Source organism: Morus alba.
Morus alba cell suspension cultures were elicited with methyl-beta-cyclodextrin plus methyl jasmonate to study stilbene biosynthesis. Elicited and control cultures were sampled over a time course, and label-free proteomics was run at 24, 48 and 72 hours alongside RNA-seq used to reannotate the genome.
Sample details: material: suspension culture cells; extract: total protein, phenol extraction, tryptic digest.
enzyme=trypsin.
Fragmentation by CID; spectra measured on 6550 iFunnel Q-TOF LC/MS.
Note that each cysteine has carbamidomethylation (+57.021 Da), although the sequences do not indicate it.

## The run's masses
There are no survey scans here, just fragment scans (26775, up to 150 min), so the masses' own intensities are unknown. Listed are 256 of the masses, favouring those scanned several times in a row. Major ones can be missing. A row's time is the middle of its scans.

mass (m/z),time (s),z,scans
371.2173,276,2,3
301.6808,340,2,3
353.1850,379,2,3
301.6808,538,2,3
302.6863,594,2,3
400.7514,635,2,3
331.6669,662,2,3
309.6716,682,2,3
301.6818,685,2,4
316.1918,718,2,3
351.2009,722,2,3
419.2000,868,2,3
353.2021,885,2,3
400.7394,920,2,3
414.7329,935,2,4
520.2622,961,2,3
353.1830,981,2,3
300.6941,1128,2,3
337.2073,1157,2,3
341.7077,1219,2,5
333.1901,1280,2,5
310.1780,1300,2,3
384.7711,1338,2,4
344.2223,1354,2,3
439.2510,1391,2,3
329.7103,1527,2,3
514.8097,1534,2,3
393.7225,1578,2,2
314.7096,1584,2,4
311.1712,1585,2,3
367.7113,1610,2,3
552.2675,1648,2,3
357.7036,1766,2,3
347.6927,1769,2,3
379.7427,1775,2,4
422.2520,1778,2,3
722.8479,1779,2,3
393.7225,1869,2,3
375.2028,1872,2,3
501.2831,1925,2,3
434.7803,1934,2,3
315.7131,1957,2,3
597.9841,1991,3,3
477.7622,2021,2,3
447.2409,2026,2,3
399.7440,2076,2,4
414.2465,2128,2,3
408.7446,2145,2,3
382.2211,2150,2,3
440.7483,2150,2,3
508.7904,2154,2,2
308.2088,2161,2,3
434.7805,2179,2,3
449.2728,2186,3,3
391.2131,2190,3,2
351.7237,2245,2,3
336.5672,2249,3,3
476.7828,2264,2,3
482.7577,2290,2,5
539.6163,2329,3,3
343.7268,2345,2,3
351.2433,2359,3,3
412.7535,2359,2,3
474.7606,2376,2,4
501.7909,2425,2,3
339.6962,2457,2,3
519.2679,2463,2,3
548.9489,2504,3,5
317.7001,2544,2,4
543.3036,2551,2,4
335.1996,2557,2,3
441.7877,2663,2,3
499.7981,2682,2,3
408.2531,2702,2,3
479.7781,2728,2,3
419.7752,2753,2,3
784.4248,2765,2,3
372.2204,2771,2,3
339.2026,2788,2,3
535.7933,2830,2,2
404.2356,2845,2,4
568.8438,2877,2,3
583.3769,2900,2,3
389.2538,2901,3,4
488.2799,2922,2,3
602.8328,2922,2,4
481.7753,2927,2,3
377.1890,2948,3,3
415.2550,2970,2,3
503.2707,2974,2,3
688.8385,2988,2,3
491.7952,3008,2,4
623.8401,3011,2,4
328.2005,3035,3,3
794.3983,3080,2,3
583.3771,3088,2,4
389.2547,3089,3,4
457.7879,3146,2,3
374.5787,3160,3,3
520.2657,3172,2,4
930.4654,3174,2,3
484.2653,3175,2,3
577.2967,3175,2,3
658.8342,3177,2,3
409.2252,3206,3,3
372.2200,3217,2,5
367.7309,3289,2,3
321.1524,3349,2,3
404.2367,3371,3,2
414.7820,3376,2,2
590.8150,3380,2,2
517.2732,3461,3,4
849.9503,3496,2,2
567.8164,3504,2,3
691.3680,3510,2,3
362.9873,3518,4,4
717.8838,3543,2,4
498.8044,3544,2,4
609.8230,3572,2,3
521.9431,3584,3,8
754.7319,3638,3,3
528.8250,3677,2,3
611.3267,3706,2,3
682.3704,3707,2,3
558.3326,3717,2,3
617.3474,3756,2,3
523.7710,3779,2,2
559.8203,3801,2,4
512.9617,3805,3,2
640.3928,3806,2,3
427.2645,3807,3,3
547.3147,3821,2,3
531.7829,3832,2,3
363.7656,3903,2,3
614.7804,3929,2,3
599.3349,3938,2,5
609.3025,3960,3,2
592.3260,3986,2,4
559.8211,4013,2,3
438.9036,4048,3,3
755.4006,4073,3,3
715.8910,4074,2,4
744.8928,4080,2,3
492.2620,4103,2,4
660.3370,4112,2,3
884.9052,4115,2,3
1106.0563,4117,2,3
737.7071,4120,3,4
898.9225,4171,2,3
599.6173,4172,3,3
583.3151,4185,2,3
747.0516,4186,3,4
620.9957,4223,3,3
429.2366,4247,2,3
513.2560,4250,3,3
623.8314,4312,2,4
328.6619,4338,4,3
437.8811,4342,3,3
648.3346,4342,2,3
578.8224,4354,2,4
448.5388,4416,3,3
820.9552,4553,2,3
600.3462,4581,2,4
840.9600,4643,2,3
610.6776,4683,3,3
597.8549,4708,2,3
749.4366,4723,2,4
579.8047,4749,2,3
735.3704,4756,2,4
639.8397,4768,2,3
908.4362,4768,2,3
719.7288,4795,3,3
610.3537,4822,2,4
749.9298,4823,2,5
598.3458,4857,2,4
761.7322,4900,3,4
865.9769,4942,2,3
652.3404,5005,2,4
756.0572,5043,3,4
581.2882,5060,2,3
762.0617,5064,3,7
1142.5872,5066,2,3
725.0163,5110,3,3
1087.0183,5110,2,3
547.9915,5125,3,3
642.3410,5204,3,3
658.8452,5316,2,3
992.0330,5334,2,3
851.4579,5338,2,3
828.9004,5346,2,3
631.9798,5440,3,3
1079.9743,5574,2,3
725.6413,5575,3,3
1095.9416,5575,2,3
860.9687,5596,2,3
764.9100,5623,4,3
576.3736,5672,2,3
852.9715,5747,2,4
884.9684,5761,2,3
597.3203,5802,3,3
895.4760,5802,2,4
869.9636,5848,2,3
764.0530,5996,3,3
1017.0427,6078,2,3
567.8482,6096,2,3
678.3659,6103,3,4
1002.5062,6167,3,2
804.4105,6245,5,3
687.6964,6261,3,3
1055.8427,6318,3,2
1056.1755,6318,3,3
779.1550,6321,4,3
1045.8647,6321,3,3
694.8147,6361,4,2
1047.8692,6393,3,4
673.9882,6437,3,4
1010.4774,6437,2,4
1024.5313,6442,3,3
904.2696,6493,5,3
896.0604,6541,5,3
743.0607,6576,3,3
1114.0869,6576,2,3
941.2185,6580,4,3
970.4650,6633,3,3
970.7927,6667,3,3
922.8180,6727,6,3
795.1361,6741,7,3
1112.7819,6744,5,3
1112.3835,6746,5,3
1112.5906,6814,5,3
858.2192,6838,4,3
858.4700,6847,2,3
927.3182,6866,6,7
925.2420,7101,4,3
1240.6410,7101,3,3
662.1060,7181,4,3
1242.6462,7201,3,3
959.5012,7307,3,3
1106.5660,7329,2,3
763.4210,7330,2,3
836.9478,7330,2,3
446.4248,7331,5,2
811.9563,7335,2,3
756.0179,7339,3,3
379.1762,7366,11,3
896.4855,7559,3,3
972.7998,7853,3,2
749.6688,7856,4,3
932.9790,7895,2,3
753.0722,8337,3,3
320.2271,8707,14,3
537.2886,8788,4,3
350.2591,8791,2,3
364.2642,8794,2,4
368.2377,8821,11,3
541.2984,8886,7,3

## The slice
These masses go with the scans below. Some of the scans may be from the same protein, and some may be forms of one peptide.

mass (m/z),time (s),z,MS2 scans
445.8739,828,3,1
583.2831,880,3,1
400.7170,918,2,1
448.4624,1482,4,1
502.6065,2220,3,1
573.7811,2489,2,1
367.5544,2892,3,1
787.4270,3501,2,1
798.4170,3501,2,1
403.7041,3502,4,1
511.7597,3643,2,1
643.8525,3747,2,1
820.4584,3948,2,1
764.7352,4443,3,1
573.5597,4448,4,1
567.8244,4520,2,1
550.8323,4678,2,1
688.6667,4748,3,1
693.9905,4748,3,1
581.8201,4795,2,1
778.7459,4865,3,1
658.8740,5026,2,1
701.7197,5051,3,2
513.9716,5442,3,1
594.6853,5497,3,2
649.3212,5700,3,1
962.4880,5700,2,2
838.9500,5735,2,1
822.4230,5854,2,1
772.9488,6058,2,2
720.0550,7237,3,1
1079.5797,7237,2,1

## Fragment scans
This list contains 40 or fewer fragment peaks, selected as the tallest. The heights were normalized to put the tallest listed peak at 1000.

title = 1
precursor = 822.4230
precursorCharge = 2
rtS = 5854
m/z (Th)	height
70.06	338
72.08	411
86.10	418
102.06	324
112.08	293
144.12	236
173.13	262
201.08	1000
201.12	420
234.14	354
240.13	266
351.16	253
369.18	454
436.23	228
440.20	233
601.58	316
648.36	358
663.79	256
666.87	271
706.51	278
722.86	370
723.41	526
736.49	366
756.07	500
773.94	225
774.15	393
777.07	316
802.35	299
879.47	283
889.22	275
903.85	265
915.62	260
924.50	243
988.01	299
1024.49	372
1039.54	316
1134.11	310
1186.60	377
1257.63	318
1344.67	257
Best hit: EAVSAFDYIETALSK - good, 90%
Marked peaks: 72.08 (Imm-V) | 86.10 (Imm-L/I) | 102.06 (a1) | 201.08 (b2) | 234.14 (y2) | 369.18 (b4-H2O) | 648.36 (y6) | 924.50 (y8) | 1039.54 (y9) | 1186.60 (y10) | 1257.63 (y11) | 1344.67 (y12)

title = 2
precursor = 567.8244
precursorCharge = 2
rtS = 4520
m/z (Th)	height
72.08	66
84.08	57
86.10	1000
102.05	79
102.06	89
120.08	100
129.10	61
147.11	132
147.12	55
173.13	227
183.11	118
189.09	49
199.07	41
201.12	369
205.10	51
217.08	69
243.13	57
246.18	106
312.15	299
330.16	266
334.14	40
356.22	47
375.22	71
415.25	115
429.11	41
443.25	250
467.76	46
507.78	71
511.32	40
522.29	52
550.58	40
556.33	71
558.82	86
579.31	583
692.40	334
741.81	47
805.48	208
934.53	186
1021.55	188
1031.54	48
Best hit: LSELLGFEVK - firm, 99%
Marked peaks: 72.08 (Imm-V) | 84.08 (Imm-K-NH3) | 86.10 (Imm-L/I) | 102.05 (Imm-E) | 120.08 (Imm-F) | 147.11 (y1) | 173.13 (a2) | 183.11 (b2-H2O) | 201.12 (b2) | 205.10 (internal GF) | 217.08 (internal SE) | 243.13 (internal EL) | 246.18 (y2) | 312.15 (b3-H2O) | 330.16 (b3) | 334.14 (internal GFE) | 356.22 (internal ELL) | 375.22 (y3) | 443.25 (b4) | 467.76 (y8 2+) | 522.29 (y4) | 556.33 (b5) | 558.82 (p-H2O 2+) | 579.31 (y5) | 692.40 (y6) | 805.48 (y7) | 934.53 (y8) | 1021.55 (y9)

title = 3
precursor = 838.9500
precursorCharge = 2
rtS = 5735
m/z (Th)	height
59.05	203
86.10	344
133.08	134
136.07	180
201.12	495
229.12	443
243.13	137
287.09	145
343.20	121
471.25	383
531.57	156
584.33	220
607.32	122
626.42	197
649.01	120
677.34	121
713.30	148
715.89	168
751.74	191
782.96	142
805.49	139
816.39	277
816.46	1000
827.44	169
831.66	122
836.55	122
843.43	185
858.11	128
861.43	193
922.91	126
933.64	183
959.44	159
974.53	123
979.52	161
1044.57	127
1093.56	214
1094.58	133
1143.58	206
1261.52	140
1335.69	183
Best hit: DLLEINYPIGPFGTK - good, 90%
Marked peaks: 86.10 (Imm-L/I) | 136.07 (Imm-Y) | 201.12 (a2) | 229.12 (b2) | 471.25 (b4) | 584.33 (b5) | 715.89 (y13-H2O 2+) | 816.46 (y8) | 843.43 (b7-H2O) | 861.43 (b7) | 979.52 (y9) | 1093.56 (y10) | 1335.69 (y12)

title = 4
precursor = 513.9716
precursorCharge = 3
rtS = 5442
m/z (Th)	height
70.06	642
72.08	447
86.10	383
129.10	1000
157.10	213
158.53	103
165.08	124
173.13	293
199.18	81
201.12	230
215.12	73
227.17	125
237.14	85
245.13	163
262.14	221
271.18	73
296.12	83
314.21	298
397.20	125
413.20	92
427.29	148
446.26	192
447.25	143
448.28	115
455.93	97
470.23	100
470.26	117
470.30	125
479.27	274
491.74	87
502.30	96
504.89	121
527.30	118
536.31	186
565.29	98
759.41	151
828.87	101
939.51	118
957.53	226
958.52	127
Best hit: GVSILLPTDVVIADK - good, 90%
Marked peaks: 70.06 (Imm-P) | 72.08 (Imm-V) | 86.10 (Imm-L/I) | 129.10 (a2) | 157.10 (b2) | 173.13 (internal SI-CO) | 199.18 (internal IL-CO) | 201.12 (internal SI) | 215.12 (y4-NH3 2+) | 227.17 (internal IL) | 262.14 (y2) | 314.21 (internal SIL) | 413.20 (internal PTDV) | 427.29 (internal SILL) | 446.26 (y4) | 470.26 (y9-H2O 2+) | 470.30 (b5) | 479.27 (y9 2+) | 527.30 (y10-NH3 2+) | 759.41 (y7) | 939.51 (y9-H2O) | 957.53 (y9)

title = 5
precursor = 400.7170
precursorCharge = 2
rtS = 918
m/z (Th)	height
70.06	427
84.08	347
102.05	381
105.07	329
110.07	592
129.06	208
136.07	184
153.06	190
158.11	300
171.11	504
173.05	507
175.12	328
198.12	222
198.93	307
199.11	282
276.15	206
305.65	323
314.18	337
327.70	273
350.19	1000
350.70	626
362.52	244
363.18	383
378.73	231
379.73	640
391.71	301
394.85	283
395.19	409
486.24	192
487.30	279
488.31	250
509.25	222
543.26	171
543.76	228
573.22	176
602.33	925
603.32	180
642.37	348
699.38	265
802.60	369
Best hit: TPDGAALR - good, 95%
Marked peaks: 70.06 (Imm-P) | 171.11 (a2) | 175.12 (y1) | 199.11 (b2) | 350.19 (y7 2+) | 391.71 (p-H2O 2+) | 487.30 (y5) | 602.33 (y6) | 699.38 (y7)

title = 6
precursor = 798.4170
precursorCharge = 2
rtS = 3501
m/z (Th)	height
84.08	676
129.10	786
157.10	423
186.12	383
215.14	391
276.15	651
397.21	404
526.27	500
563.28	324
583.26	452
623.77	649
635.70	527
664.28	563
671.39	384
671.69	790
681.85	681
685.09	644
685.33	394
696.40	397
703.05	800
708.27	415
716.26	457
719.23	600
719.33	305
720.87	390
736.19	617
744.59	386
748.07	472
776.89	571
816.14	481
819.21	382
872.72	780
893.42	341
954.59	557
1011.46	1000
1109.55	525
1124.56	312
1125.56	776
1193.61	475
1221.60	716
Best hit: GVTTIIGGGDSVAAVEK and a sodium ion in place of a proton (+21.982 Da), position not fixed by the fragments - tentative, 40%
Marked peaks: 84.08 (Imm-K-NH3) | 129.10 (a2) | 157.10 (b2) | 276.15 (y2) | 893.42 (b10) | 1011.46 (y11) | 1124.56 (y12) | 1193.61 (a14) | 1221.60 (b14)

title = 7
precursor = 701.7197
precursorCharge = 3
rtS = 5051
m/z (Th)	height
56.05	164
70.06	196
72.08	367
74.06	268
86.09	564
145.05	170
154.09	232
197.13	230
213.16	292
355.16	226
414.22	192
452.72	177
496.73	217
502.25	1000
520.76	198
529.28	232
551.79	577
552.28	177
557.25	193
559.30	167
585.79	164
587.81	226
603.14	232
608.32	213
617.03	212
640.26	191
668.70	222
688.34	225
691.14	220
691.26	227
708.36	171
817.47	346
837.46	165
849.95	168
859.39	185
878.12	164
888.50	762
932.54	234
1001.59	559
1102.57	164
Best hit: not identified

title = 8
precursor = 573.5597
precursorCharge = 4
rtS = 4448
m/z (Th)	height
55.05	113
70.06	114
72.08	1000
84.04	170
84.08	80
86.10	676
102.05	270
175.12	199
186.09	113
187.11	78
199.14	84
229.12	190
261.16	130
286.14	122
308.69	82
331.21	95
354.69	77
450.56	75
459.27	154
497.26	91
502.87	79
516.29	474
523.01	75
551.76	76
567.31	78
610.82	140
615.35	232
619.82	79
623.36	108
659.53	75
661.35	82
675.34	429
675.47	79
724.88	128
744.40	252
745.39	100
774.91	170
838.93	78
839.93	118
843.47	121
Best hit: KFPHIPGTDVAGEVVEVGQGVR - firm, 99%
Marked peaks: 70.06 (Imm-P) | 72.08 (Imm-V) | 84.04 (Imm-E-H2O) | 84.08 (Imm-K-NH3) | 86.10 (Imm-L/I) | 102.05 (Imm-E) | 175.12 (y1) | 199.14 (internal VV) | 331.21 (y3) | 450.56 (b13 3+) | 459.27 (y4) | 497.26 (b9 2+) | 516.29 (y5) | 610.82 (b12 2+) | 615.35 (y6) | 623.36 (b5) | 675.34 (b13 2+) | 724.88 (b14 2+) | 744.40 (y7) | 838.93 (b16 2+) | 843.47 (y8)

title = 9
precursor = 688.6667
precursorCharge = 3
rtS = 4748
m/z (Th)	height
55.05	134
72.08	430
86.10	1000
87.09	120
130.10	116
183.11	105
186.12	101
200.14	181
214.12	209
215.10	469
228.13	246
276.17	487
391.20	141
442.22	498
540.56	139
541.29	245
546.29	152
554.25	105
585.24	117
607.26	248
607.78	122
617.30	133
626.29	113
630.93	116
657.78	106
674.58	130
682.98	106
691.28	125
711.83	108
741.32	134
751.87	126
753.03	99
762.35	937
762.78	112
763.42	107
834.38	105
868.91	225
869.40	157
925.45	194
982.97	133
Best hit: VDLNVPLDDNLNITDDTR with a sodium ion in place of a proton (+21.982 Da); the site is not settled - tentative, 40%
Marked peaks: 72.08 (Imm-V) | 86.10 (Imm-L/I) | 214.12 (internal NV) | 215.10 (b2) | 276.17 (y2) | 442.22 (b4) | 541.29 (b5) | 607.26 (y5) | 617.30 (y16 3+) | 682.98 (p-NH3 3+) | 762.35 (y13 2+) | 834.38 (y7) | 868.91 (y15 2+) | 925.45 (y16 2+) | 982.97 (y17 2+)

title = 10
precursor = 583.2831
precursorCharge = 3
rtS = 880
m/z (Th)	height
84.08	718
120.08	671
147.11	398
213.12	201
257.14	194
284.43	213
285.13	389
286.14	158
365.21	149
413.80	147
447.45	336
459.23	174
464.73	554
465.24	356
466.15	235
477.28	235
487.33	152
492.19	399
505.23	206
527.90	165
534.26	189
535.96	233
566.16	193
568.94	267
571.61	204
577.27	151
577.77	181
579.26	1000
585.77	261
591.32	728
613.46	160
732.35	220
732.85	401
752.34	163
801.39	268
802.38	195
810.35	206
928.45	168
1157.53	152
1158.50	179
Best hit: FHKEEEKNDPEFAK - good, 90%
Marked peaks: 84.08 (Imm-K-NH3) | 120.08 (Imm-F) | 147.11 (y1) | 257.14 (a2) | 285.13 (b2) | 365.21 (y3) | 464.73 (b7 2+) | 534.26 (y13 3+) | 577.27 (p-H2O 3+) | 579.26 (b9 2+) | 591.32 (y5) | 732.35 (y12 2+) | 802.38 (y7-H2O) | 928.45 (b7) | 1157.53 (b9)

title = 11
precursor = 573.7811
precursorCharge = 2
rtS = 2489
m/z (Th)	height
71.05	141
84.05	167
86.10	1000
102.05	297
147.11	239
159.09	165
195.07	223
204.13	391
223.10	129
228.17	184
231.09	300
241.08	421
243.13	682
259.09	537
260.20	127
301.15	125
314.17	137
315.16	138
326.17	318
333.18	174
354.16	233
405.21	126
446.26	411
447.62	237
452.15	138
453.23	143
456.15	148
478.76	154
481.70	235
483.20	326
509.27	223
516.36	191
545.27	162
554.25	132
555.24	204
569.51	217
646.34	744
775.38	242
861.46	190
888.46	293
Best hit: EELEAELEGK - firm, 99%
Marked peaks: 84.05 (Imm-E-H2O) | 86.10 (Imm-L/I) | 102.05 (a1) | 147.11 (y1) | 204.13 (y2) | 231.09 (a2) | 241.08 (b2-H2O) | 243.13 (internal EL) | 259.09 (b2) | 314.17 (internal LEA) | 315.16 (y3-H2O) | 333.18 (y3) | 354.16 (b3-H2O) | 446.26 (y4) | 483.20 (b4-H2O) | 554.25 (b5-H2O) | 646.34 (y6) | 775.38 (y7) | 888.46 (y8)

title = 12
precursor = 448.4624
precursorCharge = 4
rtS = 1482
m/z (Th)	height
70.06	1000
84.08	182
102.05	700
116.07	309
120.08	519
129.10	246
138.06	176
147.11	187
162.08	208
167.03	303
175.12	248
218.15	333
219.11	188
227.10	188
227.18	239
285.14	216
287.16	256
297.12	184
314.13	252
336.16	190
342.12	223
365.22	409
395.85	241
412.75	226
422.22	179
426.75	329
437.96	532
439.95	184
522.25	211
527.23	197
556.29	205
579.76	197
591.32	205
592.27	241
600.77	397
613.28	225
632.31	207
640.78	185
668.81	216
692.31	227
Best hit: FHKEEEK(+43.01)NDPEFAK - speculative, 25% or FHK(+43.01)EEEKNDPEFAK - speculative, 15%
Marked peaks, taking the likeliest candidate: 70.06 (Imm-P) | 84.08 (Imm-K-NH3) | 102.05 (Imm-E) | 120.08 (Imm-F) | 147.11 (y1) | 218.15 (y2) | 285.14 (b2) | 287.16 (y5-H2O 2+) | 336.16 (b5 2+) | 365.22 (y3) | 591.32 (y5) | 600.77 (b9 2+) | 640.78 (b10-NH3 2+)

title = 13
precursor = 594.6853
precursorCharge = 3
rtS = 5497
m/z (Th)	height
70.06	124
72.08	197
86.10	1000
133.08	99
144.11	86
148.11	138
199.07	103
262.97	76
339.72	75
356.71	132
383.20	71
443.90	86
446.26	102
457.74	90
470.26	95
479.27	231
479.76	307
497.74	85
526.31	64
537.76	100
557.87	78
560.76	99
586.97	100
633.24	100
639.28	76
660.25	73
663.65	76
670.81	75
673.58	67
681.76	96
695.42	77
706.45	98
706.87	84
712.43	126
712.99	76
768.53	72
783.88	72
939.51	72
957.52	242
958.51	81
Best hit: AK(+43.01)GVSILLPTDVVIADK - speculative, 20% or (+43.01)-AKGVSILLPTDVVIADK - speculative, 5%
Marked peaks, taking the likeliest candidate: 70.06 (Imm-P) | 72.08 (Imm-V) | 86.10 (Imm-L/I) | 356.71 (b7 2+) | 446.26 (y4) | 470.26 (y9-H2O 2+) | 479.27 (y9 2+) | 695.42 (b7-NH3) | 712.43 (b7) | 939.51 (y9-H2O) | 957.52 (y9)

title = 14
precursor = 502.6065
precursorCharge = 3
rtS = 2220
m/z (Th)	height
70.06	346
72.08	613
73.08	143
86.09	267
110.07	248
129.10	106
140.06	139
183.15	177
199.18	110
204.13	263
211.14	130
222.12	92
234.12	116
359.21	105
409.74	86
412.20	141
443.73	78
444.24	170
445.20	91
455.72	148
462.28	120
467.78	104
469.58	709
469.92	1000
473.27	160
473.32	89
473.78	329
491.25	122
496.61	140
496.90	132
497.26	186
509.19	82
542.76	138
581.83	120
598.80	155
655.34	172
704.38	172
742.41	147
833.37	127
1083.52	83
Best hit: VPIIIHNESEQAR - good, 90%
Marked peaks: 70.06 (Imm-P) | 72.08 (Imm-V) | 86.09 (Imm-L/I) | 110.07 (Imm-H) | 469.58 (y12 3+) | 469.92 (y12 3+ isotope) | 496.61 (p-H2O 3+) | 598.80 (y10 2+) | 655.34 (y11 2+) | 833.37 (y7) | 1083.52 (y9)

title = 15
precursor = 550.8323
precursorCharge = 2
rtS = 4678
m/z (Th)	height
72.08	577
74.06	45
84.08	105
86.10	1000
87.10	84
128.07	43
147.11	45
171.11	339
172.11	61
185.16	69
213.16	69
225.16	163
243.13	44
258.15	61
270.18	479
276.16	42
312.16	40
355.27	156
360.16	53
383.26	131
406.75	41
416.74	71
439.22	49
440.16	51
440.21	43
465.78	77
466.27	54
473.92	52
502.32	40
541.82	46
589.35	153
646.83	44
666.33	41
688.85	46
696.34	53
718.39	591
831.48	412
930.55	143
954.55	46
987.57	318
Best hit: IGVIESLLEK - firm, 99%
Marked peaks: 72.08 (Imm-V) | 84.08 (Imm-K-NH3) | 86.10 (Imm-L/I) | 87.10 (Imm-L/I isotope) | 171.11 (b2) | 243.13 (internal IE) | 258.15 (y2-H2O) | 270.18 (b3) | 276.16 (y2) | 355.27 (a4) | 383.26 (b4) | 465.78 (y8 2+) | 502.32 (y4) | 541.82 (p-H2O 2+) | 589.35 (y5) | 718.39 (y6) | 831.48 (y7) | 930.55 (y8) | 954.55 (b9) | 987.57 (y9)

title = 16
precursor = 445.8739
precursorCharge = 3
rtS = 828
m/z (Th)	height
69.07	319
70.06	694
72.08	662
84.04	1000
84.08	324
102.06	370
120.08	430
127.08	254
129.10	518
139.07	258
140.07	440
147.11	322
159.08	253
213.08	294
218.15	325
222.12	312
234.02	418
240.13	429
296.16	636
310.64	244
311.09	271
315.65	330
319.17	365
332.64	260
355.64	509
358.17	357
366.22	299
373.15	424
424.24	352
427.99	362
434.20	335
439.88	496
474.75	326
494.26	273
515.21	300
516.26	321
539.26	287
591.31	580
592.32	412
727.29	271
Relative to scan 10, the neutral mass is about 412.23 Da lighter. Shared peaks include that scan's y1 and y5. Shifted by that mass, divided by the ion's charge: scan 10's b9 2+ to 373.15 (b6 2+ here).
Best hit: EEEKNDPEFAK - firm, 99%
Marked peaks: 70.06 (Imm-P) | 84.04 (Imm-E-H2O) | 84.08 (Imm-K-NH3) | 102.06 (a1) | 120.08 (Imm-F) | 147.11 (y1) | 218.15 (y2) | 296.16 (y5 2+) | 358.17 (internal KND) | 373.15 (b6 2+) | 439.88 (p-H2O 3+) | 474.75 (y8 2+) | 494.26 (y4) | 539.26 (y9 2+) | 591.31 (y5) | 727.29 (b6-H2O)

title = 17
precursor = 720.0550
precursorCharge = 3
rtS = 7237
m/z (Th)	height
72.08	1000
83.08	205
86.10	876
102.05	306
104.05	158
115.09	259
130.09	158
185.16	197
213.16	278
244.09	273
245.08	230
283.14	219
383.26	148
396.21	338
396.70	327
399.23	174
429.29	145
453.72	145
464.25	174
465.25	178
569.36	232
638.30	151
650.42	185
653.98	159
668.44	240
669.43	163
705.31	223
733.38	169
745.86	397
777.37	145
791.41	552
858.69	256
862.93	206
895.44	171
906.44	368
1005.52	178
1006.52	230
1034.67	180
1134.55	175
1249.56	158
Best hit: VLSVVGLLQDEVDPMVSVMK - good, 90%
Marked peaks: 72.08 (Imm-V) | 86.10 (Imm-L/I) | 102.05 (Imm-E) | 104.05 (Imm-M) | 130.09 (y1-NH3) | 185.16 (a2) | 213.16 (b2) | 244.09 (internal QD) | 396.21 (y7 2+) | 453.72 (y8 2+) | 464.25 (y4) | 650.42 (b7-H2O) | 668.44 (b7) | 745.86 (y13 2+) | 791.41 (y7) | 906.44 (y8) | 1005.52 (y9) | 1134.55 (y10) | 1249.56 (y11)

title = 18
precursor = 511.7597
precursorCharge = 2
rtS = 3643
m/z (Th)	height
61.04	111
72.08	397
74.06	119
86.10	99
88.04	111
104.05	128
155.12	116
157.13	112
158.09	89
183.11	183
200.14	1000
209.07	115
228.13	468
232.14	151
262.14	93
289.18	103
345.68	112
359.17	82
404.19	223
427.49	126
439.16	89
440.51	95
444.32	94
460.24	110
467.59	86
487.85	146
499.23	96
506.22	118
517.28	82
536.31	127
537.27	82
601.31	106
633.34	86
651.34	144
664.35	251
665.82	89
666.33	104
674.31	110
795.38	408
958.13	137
Best hit: NIMFLGDGR - firm, 99%
Marked peaks: 86.10 (Imm-L/I) | 104.05 (Imm-M) | 158.09 (y1-NH3) | 200.14 (a2) | 228.13 (b2) | 232.14 (y2) | 359.17 (b3) | 404.19 (y4) | 517.28 (y5) | 601.31 (b5-H2O) | 664.35 (y6) | 795.38 (y7)

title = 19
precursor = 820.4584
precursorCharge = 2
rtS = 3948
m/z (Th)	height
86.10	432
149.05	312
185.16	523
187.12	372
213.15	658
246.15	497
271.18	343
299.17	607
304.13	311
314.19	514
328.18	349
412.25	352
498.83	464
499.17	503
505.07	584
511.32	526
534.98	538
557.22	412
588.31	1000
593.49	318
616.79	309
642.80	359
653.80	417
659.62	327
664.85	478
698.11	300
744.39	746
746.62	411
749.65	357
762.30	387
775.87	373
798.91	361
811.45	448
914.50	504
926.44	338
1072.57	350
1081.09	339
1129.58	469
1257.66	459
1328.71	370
Best hit: IVVAGAGSAGIGVLNDAR - good, 90%
Marked peaks: 86.10 (Imm-L/I) | 185.16 (a2) | 246.15 (y2) | 511.32 (b6) | 588.31 (y5) | 664.85 (y15 2+) | 744.39 (y7) | 811.45 (p-H2O 2+) | 914.50 (y9) | 1072.57 (y11) | 1129.58 (y12) | 1257.66 (y14) | 1328.71 (y15)

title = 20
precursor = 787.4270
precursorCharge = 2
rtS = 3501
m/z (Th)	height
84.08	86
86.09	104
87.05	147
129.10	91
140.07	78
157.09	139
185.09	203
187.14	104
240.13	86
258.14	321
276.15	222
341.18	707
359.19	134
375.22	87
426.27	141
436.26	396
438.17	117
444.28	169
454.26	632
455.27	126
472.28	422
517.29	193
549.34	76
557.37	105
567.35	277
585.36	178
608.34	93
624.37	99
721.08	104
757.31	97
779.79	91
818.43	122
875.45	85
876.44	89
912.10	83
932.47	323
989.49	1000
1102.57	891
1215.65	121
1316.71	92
Best hit: GVTTIIGGGDSVAAVEK - firm, 99%
Marked peaks: 84.08 (Imm-K-NH3) | 129.10 (a2) | 240.13 (b3-H2O) | 258.14 (b3) | 276.15 (y2) | 341.18 (b4-H2O) | 359.19 (b4) | 375.22 (y3) | 444.28 (a5) | 454.26 (b5-H2O) | 472.28 (b5) | 517.29 (y5) | 557.37 (a6) | 567.35 (b6-H2O) | 585.36 (b6) | 608.34 (y13 2+) | 624.37 (b7-H2O) | 818.43 (y8) | 875.45 (y9) | 876.44 (y9 isotope) | 932.47 (y10) | 989.49 (y11) | 1102.57 (y12) | 1215.65 (y13) | 1316.71 (y14)

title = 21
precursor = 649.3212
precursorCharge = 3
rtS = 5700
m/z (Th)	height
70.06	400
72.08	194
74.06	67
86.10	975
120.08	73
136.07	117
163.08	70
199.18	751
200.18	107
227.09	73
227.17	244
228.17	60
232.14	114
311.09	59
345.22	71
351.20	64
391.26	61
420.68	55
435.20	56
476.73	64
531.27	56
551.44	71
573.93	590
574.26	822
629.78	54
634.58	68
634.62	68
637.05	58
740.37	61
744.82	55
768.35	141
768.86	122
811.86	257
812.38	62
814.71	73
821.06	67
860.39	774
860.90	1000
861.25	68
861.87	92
Best hit: unidentified

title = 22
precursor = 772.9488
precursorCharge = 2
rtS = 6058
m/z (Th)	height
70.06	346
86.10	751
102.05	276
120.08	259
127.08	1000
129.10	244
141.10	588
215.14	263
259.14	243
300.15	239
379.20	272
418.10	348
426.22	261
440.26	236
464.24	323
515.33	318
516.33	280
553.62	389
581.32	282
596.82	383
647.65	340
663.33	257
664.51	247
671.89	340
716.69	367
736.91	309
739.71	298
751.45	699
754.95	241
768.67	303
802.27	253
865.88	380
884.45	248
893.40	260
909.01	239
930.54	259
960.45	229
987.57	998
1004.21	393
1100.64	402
Best hit: VSSK(+43.01)IGVIESLLEK - tentative, 40%
Marked peaks: 86.10 (Imm-L/I) | 930.54 (y8) | 987.57 (y9) | 1100.64 (y10)

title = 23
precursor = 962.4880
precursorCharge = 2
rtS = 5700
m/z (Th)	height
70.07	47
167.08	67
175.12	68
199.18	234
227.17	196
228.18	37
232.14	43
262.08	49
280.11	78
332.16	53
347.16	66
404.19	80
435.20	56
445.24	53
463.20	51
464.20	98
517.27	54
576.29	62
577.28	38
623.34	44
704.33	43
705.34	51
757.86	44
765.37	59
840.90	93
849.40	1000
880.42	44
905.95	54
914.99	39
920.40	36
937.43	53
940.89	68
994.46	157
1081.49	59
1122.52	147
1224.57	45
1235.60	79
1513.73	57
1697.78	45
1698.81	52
Best hit: IIPSFMLQGGDFTLGDGR - firm, 99%
Marked peaks: 70.07 (Imm-P) | 175.12 (y1) | 199.18 (a2) | 227.17 (b2) | 232.14 (y2) | 332.16 (internal PSF) | 347.16 (y3) | 404.19 (y4) | 517.27 (y5) | 576.29 (internal PSFML) | 840.90 (y16-NH3 2+) | 849.40 (y16 2+) | 880.42 (y8) | 905.95 (y17 2+) | 920.40 (y9-NH3) | 937.43 (y9) | 994.46 (y10) | 1122.52 (y11) | 1235.60 (y12) | 1513.73 (y14) | 1697.78 (y16)

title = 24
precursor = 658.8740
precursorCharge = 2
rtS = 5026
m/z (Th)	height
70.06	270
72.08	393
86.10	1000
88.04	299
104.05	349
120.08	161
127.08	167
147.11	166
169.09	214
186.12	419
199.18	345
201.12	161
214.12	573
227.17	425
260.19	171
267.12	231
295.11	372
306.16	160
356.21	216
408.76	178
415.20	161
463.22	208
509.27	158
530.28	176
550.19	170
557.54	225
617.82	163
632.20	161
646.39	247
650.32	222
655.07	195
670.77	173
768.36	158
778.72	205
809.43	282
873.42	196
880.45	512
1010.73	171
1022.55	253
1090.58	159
Best hit: LLEDSLAFPALK - good, 90%
Marked peaks: 70.06 (Imm-P) | 86.10 (Imm-L/I) | 88.04 (Imm-D) | 120.08 (Imm-F) | 147.11 (y1) | 199.18 (a2) | 227.17 (b2) | 260.19 (y2) | 356.21 (b3) | 646.39 (y6) | 1090.58 (y10)

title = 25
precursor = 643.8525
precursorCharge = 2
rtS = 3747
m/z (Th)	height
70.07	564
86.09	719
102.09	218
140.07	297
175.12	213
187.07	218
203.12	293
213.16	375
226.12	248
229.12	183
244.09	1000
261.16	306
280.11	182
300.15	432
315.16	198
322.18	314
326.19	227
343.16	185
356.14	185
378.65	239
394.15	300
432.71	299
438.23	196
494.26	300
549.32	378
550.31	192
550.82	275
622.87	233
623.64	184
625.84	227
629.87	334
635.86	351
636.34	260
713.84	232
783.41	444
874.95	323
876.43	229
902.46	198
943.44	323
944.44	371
Best hit: unknown

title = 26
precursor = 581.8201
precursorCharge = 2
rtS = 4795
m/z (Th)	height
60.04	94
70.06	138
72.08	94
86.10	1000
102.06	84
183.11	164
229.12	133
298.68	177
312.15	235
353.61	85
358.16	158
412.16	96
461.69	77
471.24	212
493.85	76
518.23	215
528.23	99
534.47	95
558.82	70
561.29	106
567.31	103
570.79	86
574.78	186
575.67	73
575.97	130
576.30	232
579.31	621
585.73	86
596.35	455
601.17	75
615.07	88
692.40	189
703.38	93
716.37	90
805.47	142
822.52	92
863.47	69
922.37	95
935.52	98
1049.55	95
Against scan 2, the neutral mass is about 27.99 Da heavier. The peaks in common include that scan's y5, y6 and y7. Shifted by that mass: scan 2's b2 to 229.12, b3 to 358.16, b4 to 471.24, y9 to 1049.55.
Best hit: LS(+27.99)ELLGFEVK - fair, 75% or (+27.99)-LSELLGFEVK - speculative, 15%
Marked peaks, taking the likeliest candidate: 72.08 (Imm-V) | 86.10 (Imm-L/I) | 102.06 (Imm-E) | 229.12 (b2) | 358.16 (b3) | 471.24 (b4) | 579.31 (y5) | 692.40 (y6) | 805.47 (y7) | 1049.55 (y9)

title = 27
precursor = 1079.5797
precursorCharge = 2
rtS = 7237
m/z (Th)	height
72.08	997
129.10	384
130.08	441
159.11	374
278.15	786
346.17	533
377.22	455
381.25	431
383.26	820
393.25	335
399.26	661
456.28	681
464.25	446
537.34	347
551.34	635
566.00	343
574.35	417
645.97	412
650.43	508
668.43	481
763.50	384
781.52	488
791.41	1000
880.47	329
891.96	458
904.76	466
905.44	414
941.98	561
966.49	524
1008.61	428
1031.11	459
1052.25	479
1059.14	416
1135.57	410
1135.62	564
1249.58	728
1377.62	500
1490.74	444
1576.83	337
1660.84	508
The same neutral mass as scan 17, at another charge and at about the same time. The peaks in common include that scan's b7, y4, y7 and y11.
Best hit: VLSVVGLLQDEVDPMVSVMK - good, 90%
Marked peaks: 72.08 (Imm-V) | 278.15 (y2) | 377.22 (y3) | 381.25 (b4-H2O) | 399.26 (b4) | 464.25 (y4) | 537.34 (b6-H2O) | 650.43 (b7-H2O) | 668.43 (b7) | 763.50 (b8-H2O) | 781.52 (b8) | 791.41 (y7) | 1135.62 (b11-H2O) | 1249.58 (y11) | 1377.62 (y12) | 1490.74 (y13) | 1660.84 (y15)

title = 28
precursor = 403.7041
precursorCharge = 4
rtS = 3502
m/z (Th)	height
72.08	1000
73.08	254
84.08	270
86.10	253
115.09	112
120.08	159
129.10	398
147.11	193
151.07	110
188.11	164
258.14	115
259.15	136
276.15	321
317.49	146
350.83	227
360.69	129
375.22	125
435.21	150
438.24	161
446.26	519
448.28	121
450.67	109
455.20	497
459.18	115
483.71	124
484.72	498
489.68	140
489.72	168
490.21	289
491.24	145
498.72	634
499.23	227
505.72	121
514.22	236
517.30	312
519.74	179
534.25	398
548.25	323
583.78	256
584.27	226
Best hit: GVTTIIGGGDSVAAVEK with a calcium ion in place of two protons (+37.947 Da) (unlocalised) - tentative, 40%
Marked peaks: 72.08 (Imm-V) | 84.08 (Imm-K-NH3) | 86.10 (Imm-L/I) | 129.10 (a2) | 147.11 (y1) | 188.11 (y3 2+) | 258.14 (b3) | 259.15 (y5 2+) | 276.15 (y2) | 375.22 (y3) | 446.26 (y4) | 514.22 (y11 2+) | 517.30 (y5)

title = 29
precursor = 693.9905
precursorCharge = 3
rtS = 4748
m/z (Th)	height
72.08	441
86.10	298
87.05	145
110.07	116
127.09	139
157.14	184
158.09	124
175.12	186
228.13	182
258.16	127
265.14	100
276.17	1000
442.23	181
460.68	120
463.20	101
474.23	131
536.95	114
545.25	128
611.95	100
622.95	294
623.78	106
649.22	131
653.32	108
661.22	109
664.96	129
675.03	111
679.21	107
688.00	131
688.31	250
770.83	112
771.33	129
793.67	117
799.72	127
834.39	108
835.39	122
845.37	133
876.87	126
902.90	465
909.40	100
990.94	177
Best hit: VDLNVPLDDNLNITDDTR + a calcium ion in place of two protons (+37.947 Da) (site open) - tentative, 40%
Marked peaks: 72.08 (Imm-V) | 86.10 (Imm-L/I) | 87.05 (Imm-N) | 158.09 (y1-NH3) | 175.12 (y1) | 228.13 (internal LN) | 258.16 (y2-H2O) | 276.17 (y2) | 442.23 (b4) | 688.00 (p-H2O 3+) | 688.31 (p-NH3 3+) | 834.39 (y7) | 876.87 (y15 2+) | 990.94 (y17 2+)

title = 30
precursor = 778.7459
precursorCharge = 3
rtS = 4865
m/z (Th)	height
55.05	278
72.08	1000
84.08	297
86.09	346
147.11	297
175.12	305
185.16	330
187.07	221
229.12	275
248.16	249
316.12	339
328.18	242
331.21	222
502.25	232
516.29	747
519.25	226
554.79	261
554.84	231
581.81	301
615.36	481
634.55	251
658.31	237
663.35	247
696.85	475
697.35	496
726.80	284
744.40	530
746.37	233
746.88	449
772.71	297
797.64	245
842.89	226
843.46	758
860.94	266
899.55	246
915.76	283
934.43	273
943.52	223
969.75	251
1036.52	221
Best hit: K(+43.01)FPHIPGTDVAGEVVEVGQGVR - speculative, 35%
Marked peaks: 72.08 (Imm-V) | 175.12 (y1) | 331.21 (y3) | 516.29 (y5) | 615.36 (y6) | 696.85 (b13 2+) | 697.35 (b13 2+ isotope) | 744.40 (y7) | 843.46 (y8) | 1036.52 (b9)

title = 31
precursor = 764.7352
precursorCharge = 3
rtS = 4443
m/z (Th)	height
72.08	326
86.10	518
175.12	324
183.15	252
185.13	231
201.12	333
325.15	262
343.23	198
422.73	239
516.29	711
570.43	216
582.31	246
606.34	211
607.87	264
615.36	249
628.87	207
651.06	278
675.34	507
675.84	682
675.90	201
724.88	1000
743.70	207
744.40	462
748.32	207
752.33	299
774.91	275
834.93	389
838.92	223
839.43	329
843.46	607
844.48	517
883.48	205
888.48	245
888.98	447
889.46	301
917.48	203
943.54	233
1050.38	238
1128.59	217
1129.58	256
Best hit: unassigned

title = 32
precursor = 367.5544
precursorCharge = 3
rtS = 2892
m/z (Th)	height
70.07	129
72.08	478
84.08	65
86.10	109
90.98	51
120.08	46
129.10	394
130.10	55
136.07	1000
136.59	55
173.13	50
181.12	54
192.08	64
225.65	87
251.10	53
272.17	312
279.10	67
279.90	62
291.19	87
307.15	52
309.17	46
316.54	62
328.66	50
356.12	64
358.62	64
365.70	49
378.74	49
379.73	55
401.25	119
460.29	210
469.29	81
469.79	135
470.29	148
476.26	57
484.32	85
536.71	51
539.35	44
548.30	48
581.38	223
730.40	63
Best hit: YS(+27.99)LKPLVPR - good, 85%
Marked peaks: 70.07 (Imm-P) | 72.08 (Imm-V) | 86.10 (Imm-L/I) | 136.07 (Imm-Y) | 136.59 (y2 2+) | 251.10 (a2) | 272.17 (y2) | 279.10 (b2) | 291.19 (y5 2+) | 309.17 (b5 2+) | 365.70 (b6 2+) | 460.29 (y8-H2O 2+) | 469.29 (y8 2+) | 484.32 (y4) | 581.38 (y5) | 730.40 (b6)

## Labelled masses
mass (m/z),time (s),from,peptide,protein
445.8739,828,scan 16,EEEKNDPEFAK,Phosphoglycerate kinase (W9QWX1)
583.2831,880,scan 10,FHKEEEKNDPEFAK,Phosphoglycerate kinase (W9QWX1)
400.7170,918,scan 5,TPDGAALR,Putative quinone-oxidoreductase-like protein (W9RLQ1)
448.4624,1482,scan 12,FHKEEEK(+43.01)NDPEFAK (only a guess),"Phosphoglycerate kinase (W9QWX1), if the peptide is right"
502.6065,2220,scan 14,VPIIIHNESEQAR,"phosphoglycerate mutase (2,3-diphosphoglycerate-dependent) (W9S0M8)"
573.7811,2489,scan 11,EELEAELEGK,Cytochrome c oxidase subunit 5b-2 (W9QF69)
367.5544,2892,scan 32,YS(+27.99)LKPLVPR,Phosphoglycerate kinase (W9QWX1)
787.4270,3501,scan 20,GVTTIIGGGDSVAAVEK,Phosphoglycerate kinase (W9QWX1)
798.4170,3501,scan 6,"GVTTIIGGGDSVAAVEK and a sodium ion in place of a proton (+21.982 Da), position not fixed by the fragments (only a guess)","Phosphoglycerate kinase (W9QWX1), if the peptide is right"
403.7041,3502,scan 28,GVTTIIGGGDSVAAVEK with a calcium ion in place of two protons (+37.947 Da) (unlocalised) (only a guess),"Phosphoglycerate kinase (W9QWX1), if the peptide is right"
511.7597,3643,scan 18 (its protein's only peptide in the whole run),NIMFLGDGR,Pectinesterase (W9R269) (rests on one peptide)
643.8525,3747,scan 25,unknown,-
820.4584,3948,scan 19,IVVAGAGSAGIGVLNDAR,Malic enzyme (W9RFX4)
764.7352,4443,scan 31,unknown,-
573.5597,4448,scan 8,KFPHIPGTDVAGEVVEVGQGVR,Putative quinone-oxidoreductase-like protein (W9RLQ1)
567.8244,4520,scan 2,LSELLGFEVK,Phosphoglycerate kinase (W9QWX1)
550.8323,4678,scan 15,IGVIESLLEK,Phosphoglycerate kinase (W9QWX1)
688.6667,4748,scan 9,"VDLNVPLDDNLNITDDTR, carrying a sodium ion in place of a proton (+21.982 Da) at an undetermined site (only a guess)","Phosphoglycerate kinase (W9QWX1), if the peptide is right"
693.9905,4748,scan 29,VDLNVPLDDNLNITDDTR + a calcium ion in place of two protons (+37.947 Da) (site open) (only a guess),"Phosphoglycerate kinase (W9QWX1), if the peptide is right"
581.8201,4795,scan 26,LS(+27.99)ELLGFEVK (site uncertain),Phosphoglycerate kinase (W9QWX1)
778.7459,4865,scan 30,K(+43.01)FPHIPGTDVAGEVVEVGQGVR (only a guess),"Putative quinone-oxidoreductase-like protein (W9RLQ1), if the peptide is right"
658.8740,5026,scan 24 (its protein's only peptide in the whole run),LLEDSLAFPALK,SHSP domain-containing protein (W9QV68) (rests on one peptide)
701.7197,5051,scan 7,unknown,-
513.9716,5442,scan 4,GVSILLPTDVVIADK,Phosphoglycerate kinase (W9QWX1)
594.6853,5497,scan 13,AK(+43.01)GVSILLPTDVVIADK (only a guess),"Phosphoglycerate kinase (W9QWX1), if the peptide is right"
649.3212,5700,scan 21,unknown,-
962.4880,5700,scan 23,IIPSFMLQGGDFTLGDGR,Peptidyl-prolyl cis-trans isomerase (W9RP45)
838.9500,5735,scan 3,DLLEINYPIGPFGTK,Cytochrome c oxidase subunit 5b-2 (W9QF69)
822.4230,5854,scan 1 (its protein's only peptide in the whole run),EAVSAFDYIETALSK,protein-serine/threonine phosphatase (W9S4N3) (rests on one peptide)
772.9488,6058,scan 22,VSSK(+43.01)IGVIESLLEK (only a guess),"Phosphoglycerate kinase (W9QWX1), if the peptide is right"
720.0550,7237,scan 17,VLSVVGLLQDEVDPMVSVMK,26S proteasome regulatory subunit 4-B-like protein (W9SS15)
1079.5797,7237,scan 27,VLSVVGLLQDEVDPMVSVMK,26S proteasome regulatory subunit 4-B-like protein (W9SS15)

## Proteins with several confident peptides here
- Scans 2, 4, 10, 15, 16, 20, 26 and 32: 7 peptides of Phosphoglycerate kinase (L484_003013, W9QWX1, Morus notabilis). These scans cover residues 75-93, 123-136, 207-216, 262-276 and 350-366 of its 401 residues. Scans 6, 9, 12, 13, 22, 28 and 29 may belong here too.
- Scans 3 and 11: 2 peptides of Cytochrome c oxidase subunit 5b-2 (L484_005136, W9QF69, Morus notabilis). These scans cover residues 75-99 of its 168 residues.
- Scans 5 and 8: 2 peptides of Putative quinone-oxidoreductase-like protein (L484_015814, W9RLQ1, Morus notabilis). These scans cover residues 70-91 and 214-221 of its 335 residues. Scan 30 may belong here too.